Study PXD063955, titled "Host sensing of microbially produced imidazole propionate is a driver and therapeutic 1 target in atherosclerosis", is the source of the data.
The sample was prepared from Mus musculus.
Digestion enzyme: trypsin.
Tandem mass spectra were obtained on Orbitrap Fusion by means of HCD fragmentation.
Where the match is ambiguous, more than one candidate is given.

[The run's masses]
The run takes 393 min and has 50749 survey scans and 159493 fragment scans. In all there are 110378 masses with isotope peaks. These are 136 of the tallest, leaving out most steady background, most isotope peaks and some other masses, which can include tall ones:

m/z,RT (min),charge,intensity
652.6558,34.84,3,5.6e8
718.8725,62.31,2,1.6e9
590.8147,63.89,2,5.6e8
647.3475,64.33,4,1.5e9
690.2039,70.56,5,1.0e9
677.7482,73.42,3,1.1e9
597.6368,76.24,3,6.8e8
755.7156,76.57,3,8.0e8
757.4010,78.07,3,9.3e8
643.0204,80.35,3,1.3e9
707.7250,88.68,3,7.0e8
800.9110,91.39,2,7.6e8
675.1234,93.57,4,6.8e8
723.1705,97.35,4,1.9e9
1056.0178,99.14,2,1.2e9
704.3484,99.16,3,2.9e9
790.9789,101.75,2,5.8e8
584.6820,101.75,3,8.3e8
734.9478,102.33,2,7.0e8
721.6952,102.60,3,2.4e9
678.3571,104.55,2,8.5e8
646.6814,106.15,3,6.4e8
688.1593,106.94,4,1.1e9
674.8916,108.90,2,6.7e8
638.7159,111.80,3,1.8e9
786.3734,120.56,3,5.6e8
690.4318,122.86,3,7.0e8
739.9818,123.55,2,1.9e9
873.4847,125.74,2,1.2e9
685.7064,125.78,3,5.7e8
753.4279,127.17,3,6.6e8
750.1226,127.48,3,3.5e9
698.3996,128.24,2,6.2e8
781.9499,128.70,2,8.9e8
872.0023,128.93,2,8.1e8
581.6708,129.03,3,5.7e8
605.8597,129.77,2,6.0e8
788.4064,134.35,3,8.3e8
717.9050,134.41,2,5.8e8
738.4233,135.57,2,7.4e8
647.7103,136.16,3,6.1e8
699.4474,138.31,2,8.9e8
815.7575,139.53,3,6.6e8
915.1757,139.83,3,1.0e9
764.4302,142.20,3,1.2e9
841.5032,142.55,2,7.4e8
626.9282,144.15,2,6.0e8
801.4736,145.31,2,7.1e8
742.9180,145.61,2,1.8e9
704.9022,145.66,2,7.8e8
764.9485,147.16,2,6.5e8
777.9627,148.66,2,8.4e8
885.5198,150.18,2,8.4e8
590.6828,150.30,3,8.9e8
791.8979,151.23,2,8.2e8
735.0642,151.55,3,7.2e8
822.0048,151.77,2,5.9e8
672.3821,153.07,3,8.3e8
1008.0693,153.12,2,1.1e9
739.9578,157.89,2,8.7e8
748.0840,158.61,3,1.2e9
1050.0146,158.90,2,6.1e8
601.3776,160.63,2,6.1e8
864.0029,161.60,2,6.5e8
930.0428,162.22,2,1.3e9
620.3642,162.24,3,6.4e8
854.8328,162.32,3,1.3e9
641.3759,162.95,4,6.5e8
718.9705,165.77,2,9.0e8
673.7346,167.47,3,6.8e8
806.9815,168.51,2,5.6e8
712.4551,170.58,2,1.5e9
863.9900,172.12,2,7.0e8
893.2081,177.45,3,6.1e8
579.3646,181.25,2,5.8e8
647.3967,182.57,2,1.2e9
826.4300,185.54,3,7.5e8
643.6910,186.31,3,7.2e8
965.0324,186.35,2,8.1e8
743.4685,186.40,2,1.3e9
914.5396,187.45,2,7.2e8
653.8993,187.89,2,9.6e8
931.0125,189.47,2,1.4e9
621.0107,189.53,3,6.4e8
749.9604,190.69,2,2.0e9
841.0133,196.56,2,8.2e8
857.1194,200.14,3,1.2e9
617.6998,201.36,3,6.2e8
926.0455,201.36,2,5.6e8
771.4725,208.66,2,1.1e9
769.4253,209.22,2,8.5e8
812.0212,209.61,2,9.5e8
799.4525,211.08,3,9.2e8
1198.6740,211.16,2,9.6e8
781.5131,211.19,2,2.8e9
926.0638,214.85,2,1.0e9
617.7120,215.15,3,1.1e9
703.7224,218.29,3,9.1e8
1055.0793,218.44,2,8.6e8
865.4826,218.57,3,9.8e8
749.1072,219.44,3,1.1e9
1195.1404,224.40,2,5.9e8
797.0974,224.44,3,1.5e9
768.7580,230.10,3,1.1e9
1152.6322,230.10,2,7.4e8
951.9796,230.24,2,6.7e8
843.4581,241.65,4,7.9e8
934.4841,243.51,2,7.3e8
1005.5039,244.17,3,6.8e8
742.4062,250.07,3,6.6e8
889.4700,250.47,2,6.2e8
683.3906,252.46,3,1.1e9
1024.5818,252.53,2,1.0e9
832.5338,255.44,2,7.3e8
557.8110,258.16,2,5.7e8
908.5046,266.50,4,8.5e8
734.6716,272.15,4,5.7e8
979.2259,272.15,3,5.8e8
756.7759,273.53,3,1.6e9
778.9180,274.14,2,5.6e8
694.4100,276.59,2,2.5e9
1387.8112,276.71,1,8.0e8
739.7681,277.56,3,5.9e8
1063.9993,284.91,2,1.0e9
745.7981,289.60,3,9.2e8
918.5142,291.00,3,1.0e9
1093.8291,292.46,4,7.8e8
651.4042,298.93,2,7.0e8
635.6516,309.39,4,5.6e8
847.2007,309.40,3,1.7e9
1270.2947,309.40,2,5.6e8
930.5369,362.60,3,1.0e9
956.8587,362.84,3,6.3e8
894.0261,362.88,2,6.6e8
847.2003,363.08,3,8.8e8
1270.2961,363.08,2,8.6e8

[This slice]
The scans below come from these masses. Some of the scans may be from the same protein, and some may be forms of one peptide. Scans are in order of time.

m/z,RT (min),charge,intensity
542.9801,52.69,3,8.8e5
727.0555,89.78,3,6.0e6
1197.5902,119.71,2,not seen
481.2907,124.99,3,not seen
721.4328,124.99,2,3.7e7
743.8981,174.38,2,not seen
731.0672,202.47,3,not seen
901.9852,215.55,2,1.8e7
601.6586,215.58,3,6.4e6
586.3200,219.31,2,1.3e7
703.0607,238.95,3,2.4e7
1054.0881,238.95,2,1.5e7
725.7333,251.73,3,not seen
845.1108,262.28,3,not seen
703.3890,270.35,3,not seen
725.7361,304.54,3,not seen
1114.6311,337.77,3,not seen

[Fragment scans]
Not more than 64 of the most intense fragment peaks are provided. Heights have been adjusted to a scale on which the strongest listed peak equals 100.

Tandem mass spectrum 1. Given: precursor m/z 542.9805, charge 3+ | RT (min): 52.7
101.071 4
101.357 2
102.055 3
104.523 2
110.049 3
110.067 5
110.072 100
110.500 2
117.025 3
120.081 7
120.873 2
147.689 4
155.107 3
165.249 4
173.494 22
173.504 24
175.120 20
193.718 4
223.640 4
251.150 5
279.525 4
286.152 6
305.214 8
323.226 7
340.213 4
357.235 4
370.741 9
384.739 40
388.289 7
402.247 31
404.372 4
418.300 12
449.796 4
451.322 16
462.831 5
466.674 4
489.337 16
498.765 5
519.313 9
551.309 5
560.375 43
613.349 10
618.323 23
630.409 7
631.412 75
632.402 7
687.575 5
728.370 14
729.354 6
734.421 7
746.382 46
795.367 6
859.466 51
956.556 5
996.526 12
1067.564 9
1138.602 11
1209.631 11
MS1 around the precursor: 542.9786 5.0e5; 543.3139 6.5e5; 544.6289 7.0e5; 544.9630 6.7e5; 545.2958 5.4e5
Leading candidate: [TMTpro]-IAAAHLQTDVQR
Conf.: 99%
Protein: Centromere protein O (Cenpo, Q8K015)
Annotation:
101.071  immonium Q
110.072  immonium H
175.120  y1
251.150  internal-HL
286.152  y2-17
305.214  intact tag
384.739  b5^2
402.247  y3
418.300  b1
489.337  b2
498.765  y8^2
560.375  b3
613.349  b9^2
618.323  y5
631.412  b4
728.370  y6-18
729.354  y6-17
746.382  y6
859.466  y7
996.526  y8
1067.564  y9
1138.602  y10
1209.631  y11

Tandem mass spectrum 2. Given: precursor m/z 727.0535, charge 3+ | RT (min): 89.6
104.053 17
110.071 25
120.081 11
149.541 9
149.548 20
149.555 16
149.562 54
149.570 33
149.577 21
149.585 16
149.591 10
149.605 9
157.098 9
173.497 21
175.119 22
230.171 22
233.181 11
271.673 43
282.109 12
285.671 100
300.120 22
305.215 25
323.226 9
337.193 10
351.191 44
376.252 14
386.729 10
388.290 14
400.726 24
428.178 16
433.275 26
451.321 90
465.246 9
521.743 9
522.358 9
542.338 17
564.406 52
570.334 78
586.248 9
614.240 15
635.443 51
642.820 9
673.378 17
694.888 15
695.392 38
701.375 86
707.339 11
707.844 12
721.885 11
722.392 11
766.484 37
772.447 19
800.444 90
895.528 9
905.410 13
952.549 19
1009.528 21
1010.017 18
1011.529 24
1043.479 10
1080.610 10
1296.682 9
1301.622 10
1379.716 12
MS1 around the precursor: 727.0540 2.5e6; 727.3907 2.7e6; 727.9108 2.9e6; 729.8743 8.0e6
Leading candidate: [TMTpro]-AGHMVPSDQGEMALK[TMTpro]
Conf.: 99%
Protein: Retinoid-inducible serine carboxypeptidase (Scpep1, Q920A5)
Annotation:
104.053  immonium M
110.071  immonium H
282.109  internal-PSD-18
285.671  b3^2
300.120  internal-PSD
305.215  intact tag
351.191  b4^2
376.252  b1
400.726  b5^2
428.178  internal-PSDQ
433.275  b2
451.321  y1
542.338  a3
564.406  y2
570.334  b3
614.240  internal-PSDQGE
635.443  y3
642.820  b10^2
673.378  a4
701.375  b4
707.339  b11^2
707.844  b11^2 13C
766.484  y4
772.447  a5
800.444  b5
895.528  y5
952.549  y6
1080.610  y7
1379.716  y10

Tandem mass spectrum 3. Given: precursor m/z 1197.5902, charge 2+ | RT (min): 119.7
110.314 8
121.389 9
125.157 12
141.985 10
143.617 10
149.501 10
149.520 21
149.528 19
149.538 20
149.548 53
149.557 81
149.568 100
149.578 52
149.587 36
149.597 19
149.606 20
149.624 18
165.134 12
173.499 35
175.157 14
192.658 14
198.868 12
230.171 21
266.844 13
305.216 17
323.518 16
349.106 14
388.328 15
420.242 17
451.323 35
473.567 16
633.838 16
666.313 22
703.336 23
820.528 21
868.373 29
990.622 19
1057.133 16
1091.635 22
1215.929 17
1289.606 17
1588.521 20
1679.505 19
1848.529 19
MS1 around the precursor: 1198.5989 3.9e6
Leading candidate: [TMTpro]-DMDSDYSGQGVDQLQK[TMTpro]
Conf.: 90%
Protein: Thymidylate synthase (Tyms, P07607)
Annotation:
305.216  intact tag
420.242  b1
451.323  y1
666.313  b3
820.528  y4
868.373  b5
1091.635  y7

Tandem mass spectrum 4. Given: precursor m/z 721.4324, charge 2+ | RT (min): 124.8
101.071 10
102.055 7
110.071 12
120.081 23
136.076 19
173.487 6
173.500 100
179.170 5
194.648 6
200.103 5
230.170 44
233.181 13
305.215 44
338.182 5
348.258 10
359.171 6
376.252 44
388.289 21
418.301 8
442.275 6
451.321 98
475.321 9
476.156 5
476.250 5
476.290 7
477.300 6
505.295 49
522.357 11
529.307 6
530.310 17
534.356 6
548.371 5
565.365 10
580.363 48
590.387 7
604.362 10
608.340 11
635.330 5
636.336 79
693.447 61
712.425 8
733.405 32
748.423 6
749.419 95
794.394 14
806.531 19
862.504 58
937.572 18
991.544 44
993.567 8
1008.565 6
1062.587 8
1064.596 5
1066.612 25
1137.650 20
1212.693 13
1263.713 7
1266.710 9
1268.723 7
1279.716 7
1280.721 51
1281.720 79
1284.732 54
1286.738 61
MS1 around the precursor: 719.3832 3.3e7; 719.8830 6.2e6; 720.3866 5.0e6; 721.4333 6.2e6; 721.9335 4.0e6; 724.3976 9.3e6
Leading candidate: [TMTpro]-AEMIIEK[TMTpro]
Conf.: 99%
Protein: Retinoid-inducible serine carboxypeptidase (Scpep1, Q920A5)
Annotation:
102.055  immonium E
305.215  intact tag
348.258  a1
376.252  b1
451.321  y1
477.300  a2
505.295  b2
580.363  y2
608.340  a3
636.336  b3
693.447  y3
712.425  parent-18^2
749.419  b4
806.531  y4
862.504  b5
937.572  y5
991.544  b6
1066.612  y6

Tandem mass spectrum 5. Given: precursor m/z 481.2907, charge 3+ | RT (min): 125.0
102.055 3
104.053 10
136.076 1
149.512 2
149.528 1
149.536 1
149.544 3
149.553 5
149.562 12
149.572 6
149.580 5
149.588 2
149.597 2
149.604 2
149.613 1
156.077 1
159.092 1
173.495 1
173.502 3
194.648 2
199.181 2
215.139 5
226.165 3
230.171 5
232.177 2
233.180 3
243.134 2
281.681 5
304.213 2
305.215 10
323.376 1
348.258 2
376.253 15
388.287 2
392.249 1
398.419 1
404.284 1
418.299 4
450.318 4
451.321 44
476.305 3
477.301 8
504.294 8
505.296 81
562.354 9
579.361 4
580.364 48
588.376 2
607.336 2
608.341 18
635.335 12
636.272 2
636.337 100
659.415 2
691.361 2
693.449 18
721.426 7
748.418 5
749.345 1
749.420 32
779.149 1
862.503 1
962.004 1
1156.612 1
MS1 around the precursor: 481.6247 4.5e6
The same neutral mass as scan 4, at another charge and at about the same time. Shared peaks include that scan's b1, b2, b3, b4, b5, y1, y2 and y3.
Leading candidate: [TMTpro]-AEMIIEK[TMTpro]
Conf.: 98%
Protein: Retinoid-inducible serine carboxypeptidase (Scpep1, Q920A5)
Annotation:
102.055  immonium E
104.053  immonium M
215.139  internal-IE-28
226.165  y1^2
243.134  internal-IE
281.681  y2-18^2
305.215  intact tag
348.258  a1
376.253  b1
451.321  y1
477.301  a2
505.296  b2
562.354  y2-18
580.364  y2
608.341  a3
636.337  b3
693.449  y3
721.426  a4
749.420  b4
862.503  b5

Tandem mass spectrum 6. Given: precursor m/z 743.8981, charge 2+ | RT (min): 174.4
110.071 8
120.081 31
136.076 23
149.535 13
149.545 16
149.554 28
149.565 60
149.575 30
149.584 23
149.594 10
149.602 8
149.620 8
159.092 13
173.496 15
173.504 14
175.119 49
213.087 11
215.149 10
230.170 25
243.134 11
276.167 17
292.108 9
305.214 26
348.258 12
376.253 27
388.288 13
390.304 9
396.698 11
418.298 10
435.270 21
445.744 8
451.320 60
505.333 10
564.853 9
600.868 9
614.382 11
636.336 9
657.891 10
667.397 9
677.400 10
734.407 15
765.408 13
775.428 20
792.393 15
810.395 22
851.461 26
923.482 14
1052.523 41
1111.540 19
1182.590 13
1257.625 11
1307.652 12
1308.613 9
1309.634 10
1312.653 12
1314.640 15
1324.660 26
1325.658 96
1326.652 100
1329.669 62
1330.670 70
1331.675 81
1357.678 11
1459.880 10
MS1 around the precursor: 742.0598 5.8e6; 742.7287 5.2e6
Leading candidate: [TMTpro]-AMESSLEFLR
Conf.: 99%
Protein: Retinoid-inducible serine carboxypeptidase (Scpep1, Q920A5)
Annotation:
120.081  immonium F
175.119  y1
305.214  intact tag
348.258  a1
376.253  b1
435.270  y3
636.336  b3
677.400  y5
792.393  b5-18
810.395  b5
851.461  y7
923.482  b6
1052.523  b7
1111.540  y9

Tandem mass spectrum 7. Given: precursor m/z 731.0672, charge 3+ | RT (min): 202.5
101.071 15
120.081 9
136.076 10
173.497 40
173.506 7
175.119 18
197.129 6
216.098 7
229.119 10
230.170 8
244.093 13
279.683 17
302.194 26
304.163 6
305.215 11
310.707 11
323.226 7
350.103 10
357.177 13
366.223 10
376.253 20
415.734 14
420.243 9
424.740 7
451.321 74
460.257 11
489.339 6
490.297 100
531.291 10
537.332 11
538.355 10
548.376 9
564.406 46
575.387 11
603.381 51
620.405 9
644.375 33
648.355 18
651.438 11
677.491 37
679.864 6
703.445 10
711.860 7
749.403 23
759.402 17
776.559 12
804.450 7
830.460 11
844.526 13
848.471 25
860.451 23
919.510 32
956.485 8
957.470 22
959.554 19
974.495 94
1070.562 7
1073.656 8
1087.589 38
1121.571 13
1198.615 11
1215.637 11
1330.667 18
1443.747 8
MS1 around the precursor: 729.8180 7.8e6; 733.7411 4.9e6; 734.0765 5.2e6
Leading candidate: [TMTpro]-DLDTVASDM[Oxidation]M[Oxidation]VLLK[TMTpro]
Conf.: 99%
Protein: Retinoid-inducible serine carboxypeptidase (Scpep1, Q920A5)
Annotation:
305.215  intact tag
350.103  internal-SDM[Oxidation]
420.243  b1
451.321  y1
564.406  y2
648.355  b3
677.491  y3
749.403  b4
776.559  y4
830.460  b5-18
848.471  b5
919.510  b6
1121.571  b8

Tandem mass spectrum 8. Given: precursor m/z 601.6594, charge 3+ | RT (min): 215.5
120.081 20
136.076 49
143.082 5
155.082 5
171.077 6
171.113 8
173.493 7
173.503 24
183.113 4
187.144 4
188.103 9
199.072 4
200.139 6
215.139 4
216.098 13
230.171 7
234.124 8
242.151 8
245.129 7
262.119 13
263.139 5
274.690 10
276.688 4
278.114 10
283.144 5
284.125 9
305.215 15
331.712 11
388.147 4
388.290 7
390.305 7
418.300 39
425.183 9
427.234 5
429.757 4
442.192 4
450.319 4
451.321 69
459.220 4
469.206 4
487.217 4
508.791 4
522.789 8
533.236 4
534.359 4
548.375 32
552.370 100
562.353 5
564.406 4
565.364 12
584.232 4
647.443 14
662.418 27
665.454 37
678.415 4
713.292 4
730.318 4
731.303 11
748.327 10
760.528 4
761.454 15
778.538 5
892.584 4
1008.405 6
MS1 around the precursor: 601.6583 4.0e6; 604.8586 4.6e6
Leading candidate: NTDGVNFYNILTK[TMTpro]
Conf.: 99%
Protein: Retinoid-inducible serine carboxypeptidase (Scpep1, Q920A5)
Annotation:
120.081  immonium F
136.076  immonium Y
187.144  internal-LT-28
188.103  a2
199.072  b2-17
215.139  internal-LT
216.098  b2
234.124  internal-NF-28
262.119  internal-NF
276.688  y2^2
278.114  internal-YN
305.215  intact tag
388.147  b4
425.183  internal-NFY
451.321  y1
459.220  a5
469.206  b5-18
487.217  b5
534.359  y2-18
552.370  y2
584.232  b6-17
647.443  y3-18
665.454  y3
730.318  b7-18
731.303  b7-17
748.327  b7
760.528  y4-18
778.538  y4
892.584  y5
1008.405  b9-17

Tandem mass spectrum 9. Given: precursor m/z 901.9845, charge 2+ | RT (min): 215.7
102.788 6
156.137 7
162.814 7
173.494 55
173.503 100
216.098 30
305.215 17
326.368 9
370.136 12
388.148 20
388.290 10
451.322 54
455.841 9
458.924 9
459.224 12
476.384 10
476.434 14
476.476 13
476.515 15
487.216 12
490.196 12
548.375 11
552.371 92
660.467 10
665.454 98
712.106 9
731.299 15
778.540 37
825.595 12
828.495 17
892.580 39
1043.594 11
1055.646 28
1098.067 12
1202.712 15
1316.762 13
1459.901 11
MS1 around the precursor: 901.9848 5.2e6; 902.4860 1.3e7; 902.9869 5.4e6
The same neutral mass as scan 8, at another charge and at about the same time. Recurring here: that scan's b2, b4, b5, y1, y2, y3, y4 and y5.
Leading candidate: NTDGVNFYNILTK[TMTpro]
Conf.: 99%
Protein: Retinoid-inducible serine carboxypeptidase (Scpep1, Q920A5)
Annotation:
216.098  b2
305.215  intact tag
370.136  b4-18
388.148  b4
451.322  y1
459.224  a5
487.216  b5
552.371  y2
665.454  y3
731.299  b7-17
778.540  y4
892.580  y5
1055.646  y6
1202.712  y7
1316.762  y8

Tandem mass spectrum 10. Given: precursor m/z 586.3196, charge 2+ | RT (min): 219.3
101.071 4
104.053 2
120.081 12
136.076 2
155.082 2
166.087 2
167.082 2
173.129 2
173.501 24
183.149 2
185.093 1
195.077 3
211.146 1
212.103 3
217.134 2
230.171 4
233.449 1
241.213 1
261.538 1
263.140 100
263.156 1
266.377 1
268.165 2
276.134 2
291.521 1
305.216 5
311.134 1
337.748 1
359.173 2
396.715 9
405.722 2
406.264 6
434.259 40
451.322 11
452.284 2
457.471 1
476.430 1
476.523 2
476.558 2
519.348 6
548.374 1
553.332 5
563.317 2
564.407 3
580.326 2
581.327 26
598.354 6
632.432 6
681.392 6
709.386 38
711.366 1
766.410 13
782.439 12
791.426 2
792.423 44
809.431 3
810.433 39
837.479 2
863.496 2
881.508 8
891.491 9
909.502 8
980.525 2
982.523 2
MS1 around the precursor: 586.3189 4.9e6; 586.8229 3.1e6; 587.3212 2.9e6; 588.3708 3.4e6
Leading candidate: [TMTpro]-EFQTVPF
Conf.: 98%
Protein: Retinoid-inducible serine carboxypeptidase (Scpep1, Q920A5)
Annotation:
101.071  immonium Q
120.081  immonium F
166.087  y1
263.140  y2
276.134  internal-FQ
305.216  intact tag
406.264  a1
434.259  b1
553.332  a2
563.317  b2-18
581.327  b2
681.392  a3
709.386  b3
782.439  a4
792.423  b4-18
810.433  b4
881.508  a5
891.491  b5-18
909.502  b5

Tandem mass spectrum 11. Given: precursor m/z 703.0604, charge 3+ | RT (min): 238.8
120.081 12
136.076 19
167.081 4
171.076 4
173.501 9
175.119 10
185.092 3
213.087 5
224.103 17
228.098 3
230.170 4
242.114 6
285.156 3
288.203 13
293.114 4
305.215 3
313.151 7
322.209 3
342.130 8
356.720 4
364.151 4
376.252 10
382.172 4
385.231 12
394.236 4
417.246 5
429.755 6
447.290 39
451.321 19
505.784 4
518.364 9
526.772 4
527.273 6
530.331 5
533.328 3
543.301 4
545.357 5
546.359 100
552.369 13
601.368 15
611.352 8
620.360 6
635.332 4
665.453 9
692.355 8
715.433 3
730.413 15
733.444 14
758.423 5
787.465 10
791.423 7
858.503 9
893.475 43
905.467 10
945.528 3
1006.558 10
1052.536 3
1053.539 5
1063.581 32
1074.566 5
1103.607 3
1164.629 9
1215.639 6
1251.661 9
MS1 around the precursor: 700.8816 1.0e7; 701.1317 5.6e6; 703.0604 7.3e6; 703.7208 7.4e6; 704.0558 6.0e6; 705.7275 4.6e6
Compared with scan 8, the neutral mass is about 304.20 Da heavier. Recurring here: scan 8's y1, y2 and y3. Moved by the same mass: that scan's b4 to 692.355, b5 to 791.423, b7 to 1052.536.
Leading candidate: [TMTpro]-NTDGVNFYNILTK[TMTpro]
Conf.: 99%
Protein: Retinoid-inducible serine carboxypeptidase (Scpep1, Q920A5)
Annotation:
120.081  immonium F
136.076  immonium Y
305.215  intact tag
451.321  y1
552.369  y2
635.332  b3
665.453  y3
692.355  b4
791.423  b5
905.467  b6
1052.536  b7
Probably co-isolated: [TMTpro]-AAVPSGASTGIYEALELR [z=3] - y1 175.119, y2 288.203, y3 417.246, b2 447.290, y4 530.331, b3 546.359, y5 601.368, y6 730.413, b6 787.465, b7 858.503, y7 893.475, y8 1006.558, y9 1063.581, b10 1103.607, y10 1164.629, y11 1251.661

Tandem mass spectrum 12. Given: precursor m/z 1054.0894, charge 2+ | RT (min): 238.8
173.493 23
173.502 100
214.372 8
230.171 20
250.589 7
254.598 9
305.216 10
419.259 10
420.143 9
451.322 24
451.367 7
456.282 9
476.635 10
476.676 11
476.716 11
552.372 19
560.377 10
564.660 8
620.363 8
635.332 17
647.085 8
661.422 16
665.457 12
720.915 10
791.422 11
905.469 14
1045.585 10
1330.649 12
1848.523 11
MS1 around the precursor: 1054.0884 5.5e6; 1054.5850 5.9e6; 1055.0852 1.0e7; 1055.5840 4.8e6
Same neutral mass as scan 11, in a different charge state and at about the same time. Shared peaks include that scan's b3, b5, b6, y1, y2 and y3.
Leading candidate: [TMTpro]-NTDGVNFYNILTK[TMTpro]
Conf.: 99%
Protein: Retinoid-inducible serine carboxypeptidase (Scpep1, Q920A5)
Annotation:
305.216  intact tag
419.259  b1
451.322  y1
552.372  y2
635.332  b3
665.457  y3
791.422  b5
905.469  b6
1045.585  parent-17^2

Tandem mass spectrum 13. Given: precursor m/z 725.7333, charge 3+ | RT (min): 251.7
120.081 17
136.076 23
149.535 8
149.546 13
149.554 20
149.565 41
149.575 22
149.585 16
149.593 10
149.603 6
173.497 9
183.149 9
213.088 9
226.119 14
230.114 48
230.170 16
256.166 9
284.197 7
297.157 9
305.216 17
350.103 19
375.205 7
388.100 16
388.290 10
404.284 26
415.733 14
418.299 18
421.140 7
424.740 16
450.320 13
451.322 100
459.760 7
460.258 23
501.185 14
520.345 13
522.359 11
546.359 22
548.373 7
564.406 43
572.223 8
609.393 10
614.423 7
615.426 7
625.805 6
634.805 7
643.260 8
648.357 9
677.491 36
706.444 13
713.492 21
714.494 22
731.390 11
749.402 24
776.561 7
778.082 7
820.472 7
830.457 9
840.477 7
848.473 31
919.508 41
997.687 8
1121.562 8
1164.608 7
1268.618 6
Relative to scan 7, this peptide measures about 16.00 Da lighter. Shared peaks include that scan's b4, b5, b6, b8, y1, y2, y3 and y4.
Leading candidate: [TMTpro]-DLDTVASDM[Oxidation]MVLLK[TMTpro]
Conf.: 90%
Not ruled out: [TMTpro]-DLDTVASDMM[Oxidation]VLLK[TMTpro] - 5%
Protein: Retinoid-inducible serine carboxypeptidase (Scpep1, Q920A5)
Annotation (top candidate):
305.216  intact tag
350.103  internal-SDM[Oxidation]
421.140  internal-ASDM[Oxidation]
451.322  y1
564.406  y2
648.357  b3
677.491  y3
731.390  b4-18
749.402  b4
776.561  y4
820.472  a5
830.457  b5-18
848.473  b5
919.508  b6
1121.562  b8
1268.618  b9

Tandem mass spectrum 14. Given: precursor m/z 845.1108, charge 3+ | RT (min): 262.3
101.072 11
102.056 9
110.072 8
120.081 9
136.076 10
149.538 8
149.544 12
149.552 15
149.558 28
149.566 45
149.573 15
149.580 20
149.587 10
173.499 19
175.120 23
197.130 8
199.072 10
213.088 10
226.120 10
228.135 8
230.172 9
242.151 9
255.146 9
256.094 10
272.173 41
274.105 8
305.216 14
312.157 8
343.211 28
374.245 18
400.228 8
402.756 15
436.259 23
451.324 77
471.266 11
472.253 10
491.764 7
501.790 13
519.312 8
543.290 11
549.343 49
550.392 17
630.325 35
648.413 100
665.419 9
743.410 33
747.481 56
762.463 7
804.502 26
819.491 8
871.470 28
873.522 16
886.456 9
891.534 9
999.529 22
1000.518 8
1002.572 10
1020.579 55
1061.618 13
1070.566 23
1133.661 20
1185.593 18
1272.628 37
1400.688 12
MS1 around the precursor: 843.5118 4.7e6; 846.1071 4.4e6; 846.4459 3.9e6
Leading candidate: [TMTpro]-MLVVGSELQSDAQQLSAEAPR
Conf.: 99%
Protein: Thymidylate synthase (Tyms, P07607)
Annotation:
101.072  immonium Q
102.056  immonium E
175.120  y1
242.151  internal-LQ
255.146  y2-17
256.094  internal-GSE-18
272.173  y2
274.105  internal-GSE
305.216  intact tag
343.211  y3
436.259  b1
472.253  y4
543.290  y5
549.343  b2
630.325  y6
648.413  b3
743.410  y7
747.481  b4
804.502  b5
871.470  y8
873.522  b6-18
891.534  b6
999.529  y9
1002.572  b7-18
1020.579  b7
1070.566  y10
1133.661  b8
1185.593  y11
1272.628  y12
1400.688  y13

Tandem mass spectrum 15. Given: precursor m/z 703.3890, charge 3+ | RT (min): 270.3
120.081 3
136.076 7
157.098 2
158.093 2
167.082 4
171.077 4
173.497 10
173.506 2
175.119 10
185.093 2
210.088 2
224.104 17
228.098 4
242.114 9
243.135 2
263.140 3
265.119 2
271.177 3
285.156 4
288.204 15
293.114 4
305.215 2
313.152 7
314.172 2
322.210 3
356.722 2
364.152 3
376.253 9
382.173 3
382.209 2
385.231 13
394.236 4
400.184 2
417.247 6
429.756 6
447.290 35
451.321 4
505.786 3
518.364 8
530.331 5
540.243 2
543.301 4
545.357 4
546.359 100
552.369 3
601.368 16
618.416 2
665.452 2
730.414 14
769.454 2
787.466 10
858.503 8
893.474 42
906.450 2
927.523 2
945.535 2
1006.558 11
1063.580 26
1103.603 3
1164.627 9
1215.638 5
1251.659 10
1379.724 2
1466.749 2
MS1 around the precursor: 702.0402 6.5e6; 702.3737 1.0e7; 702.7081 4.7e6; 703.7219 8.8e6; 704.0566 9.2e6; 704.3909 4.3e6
Leading candidate: unknown

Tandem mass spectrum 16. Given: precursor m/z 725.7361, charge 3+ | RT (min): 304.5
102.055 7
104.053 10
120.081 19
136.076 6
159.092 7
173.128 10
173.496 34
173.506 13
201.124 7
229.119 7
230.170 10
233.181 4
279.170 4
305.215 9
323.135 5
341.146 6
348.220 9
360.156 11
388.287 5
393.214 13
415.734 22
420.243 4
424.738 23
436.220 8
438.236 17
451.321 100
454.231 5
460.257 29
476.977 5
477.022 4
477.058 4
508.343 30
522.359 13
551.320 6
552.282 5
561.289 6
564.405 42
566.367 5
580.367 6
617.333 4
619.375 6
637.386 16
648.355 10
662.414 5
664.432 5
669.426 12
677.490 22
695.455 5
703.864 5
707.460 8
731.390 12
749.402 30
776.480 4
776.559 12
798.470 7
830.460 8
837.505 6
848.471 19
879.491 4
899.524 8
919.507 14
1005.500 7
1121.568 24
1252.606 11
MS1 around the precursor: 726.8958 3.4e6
Same precursor as scan 13, but 53 min later. A modification may sit on another residue here, which would move the fragments between the two sites. The peaks in common include scan 13's b4, b5, b6, b8, y1, y2, y3 and y4.
Leading candidate: [TMTpro]-DLDTVASDMM[Oxidation]VLLK[TMTpro]
Conf.: 85%
Not ruled out: [TMTpro]-DLDTVASDM[Oxidation]MVLLK[TMTpro] - 10%
Protein: Retinoid-inducible serine carboxypeptidase (Scpep1, Q920A5)
Annotation (top candidate):
104.053  immonium M
173.128  internal-TV-28
201.124  internal-TV
229.119  internal-LD
305.215  intact tag
420.243  b1
451.321  y1
564.405  y2
648.355  b3
677.490  y3
731.390  b4-18
749.402  b4
776.559  y4
830.460  b5-18
848.471  b5
919.507  b6
1121.568  b8
1252.606  b9

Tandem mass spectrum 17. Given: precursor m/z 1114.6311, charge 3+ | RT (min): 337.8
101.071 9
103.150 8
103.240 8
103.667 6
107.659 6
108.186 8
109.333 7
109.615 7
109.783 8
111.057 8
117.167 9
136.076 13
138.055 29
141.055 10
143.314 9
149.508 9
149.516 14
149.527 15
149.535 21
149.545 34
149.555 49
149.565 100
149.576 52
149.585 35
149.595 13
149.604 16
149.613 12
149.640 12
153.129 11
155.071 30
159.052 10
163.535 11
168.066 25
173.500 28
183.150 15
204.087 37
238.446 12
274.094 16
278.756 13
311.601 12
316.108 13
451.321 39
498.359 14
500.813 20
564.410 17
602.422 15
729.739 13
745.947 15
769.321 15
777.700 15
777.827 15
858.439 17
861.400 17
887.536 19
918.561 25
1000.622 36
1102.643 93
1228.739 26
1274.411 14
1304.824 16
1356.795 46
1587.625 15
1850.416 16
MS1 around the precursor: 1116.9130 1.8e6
Leading candidate: [TMTpro]-AILGPMLLDQPLDGVTTSLPSPEQLK[TMTpro]
Conf.: 90%
Protein: 1-phosphatidylinositol 4,5-bisphosphate phosphodiesterase delta-1 (Plcd1, Q8R3B1)
Annotation:
101.071  immonium Q
451.321  y1
564.410  y2
602.422  b3
887.536  b6
918.561  y5
1000.622  b7
1102.643  y7
1228.739  b9
1356.795  b10

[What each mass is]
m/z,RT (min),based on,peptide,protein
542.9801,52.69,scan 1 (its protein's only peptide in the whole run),[TMTpro]-IAAAHLQTDVQR,Cenpo (rests on one peptide)
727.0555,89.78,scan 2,[TMTpro]-AGHMVPSDQGEMALK[TMTpro],Scpep1
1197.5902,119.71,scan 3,[TMTpro]-DMDSDYSGQGVDQLQK[TMTpro],Tyms
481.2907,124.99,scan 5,[TMTpro]-AEMIIEK[TMTpro],Scpep1
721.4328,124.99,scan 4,[TMTpro]-AEMIIEK[TMTpro],Scpep1
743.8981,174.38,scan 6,[TMTpro]-AMESSLEFLR,Scpep1
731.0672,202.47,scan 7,[TMTpro]-DLDTVASDM[Oxidation]M[Oxidation]VLLK[TMTpro],Scpep1
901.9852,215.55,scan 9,NTDGVNFYNILTK[TMTpro],Scpep1
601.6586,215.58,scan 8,NTDGVNFYNILTK[TMTpro],Scpep1
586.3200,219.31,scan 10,[TMTpro]-EFQTVPF,Scpep1
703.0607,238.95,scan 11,[TMTpro]-NTDGVNFYNILTK[TMTpro],Scpep1
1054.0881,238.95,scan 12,[TMTpro]-NTDGVNFYNILTK[TMTpro],Scpep1
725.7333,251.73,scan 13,[TMTpro]-DLDTVASDM[Oxidation]MVLLK[TMTpro] (site uncertain),Scpep1
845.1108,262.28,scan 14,[TMTpro]-MLVVGSELQSDAQQLSAEAPR,Tyms
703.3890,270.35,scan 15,no label,-
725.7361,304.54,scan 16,[TMTpro]-DLDTVASDMM[Oxidation]VLLK[TMTpro] (site uncertain),Scpep1
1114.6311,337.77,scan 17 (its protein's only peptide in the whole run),[TMTpro]-AILGPMLLDQPLDGVTTSLPSPEQLK[TMTpro],Plcd1 (rests on one peptide)

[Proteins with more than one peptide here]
- Scans 2, 4, 5, 6, 7, 8, 9, 10, 11, 12, 13 and 16: 6 peptides of Retinoid-inducible serine carboxypeptidase (Scpep1, Q920A5). These scans cover residues 134-147, 155-161, 256-275, 281-290 and 429-443 of its 452 residues.
- Scans 3 and 14: 2 peptides of Thymidylate synthase (Tyms, P07607). These scans cover residues 1-21 and 142-157 of its 307 residues.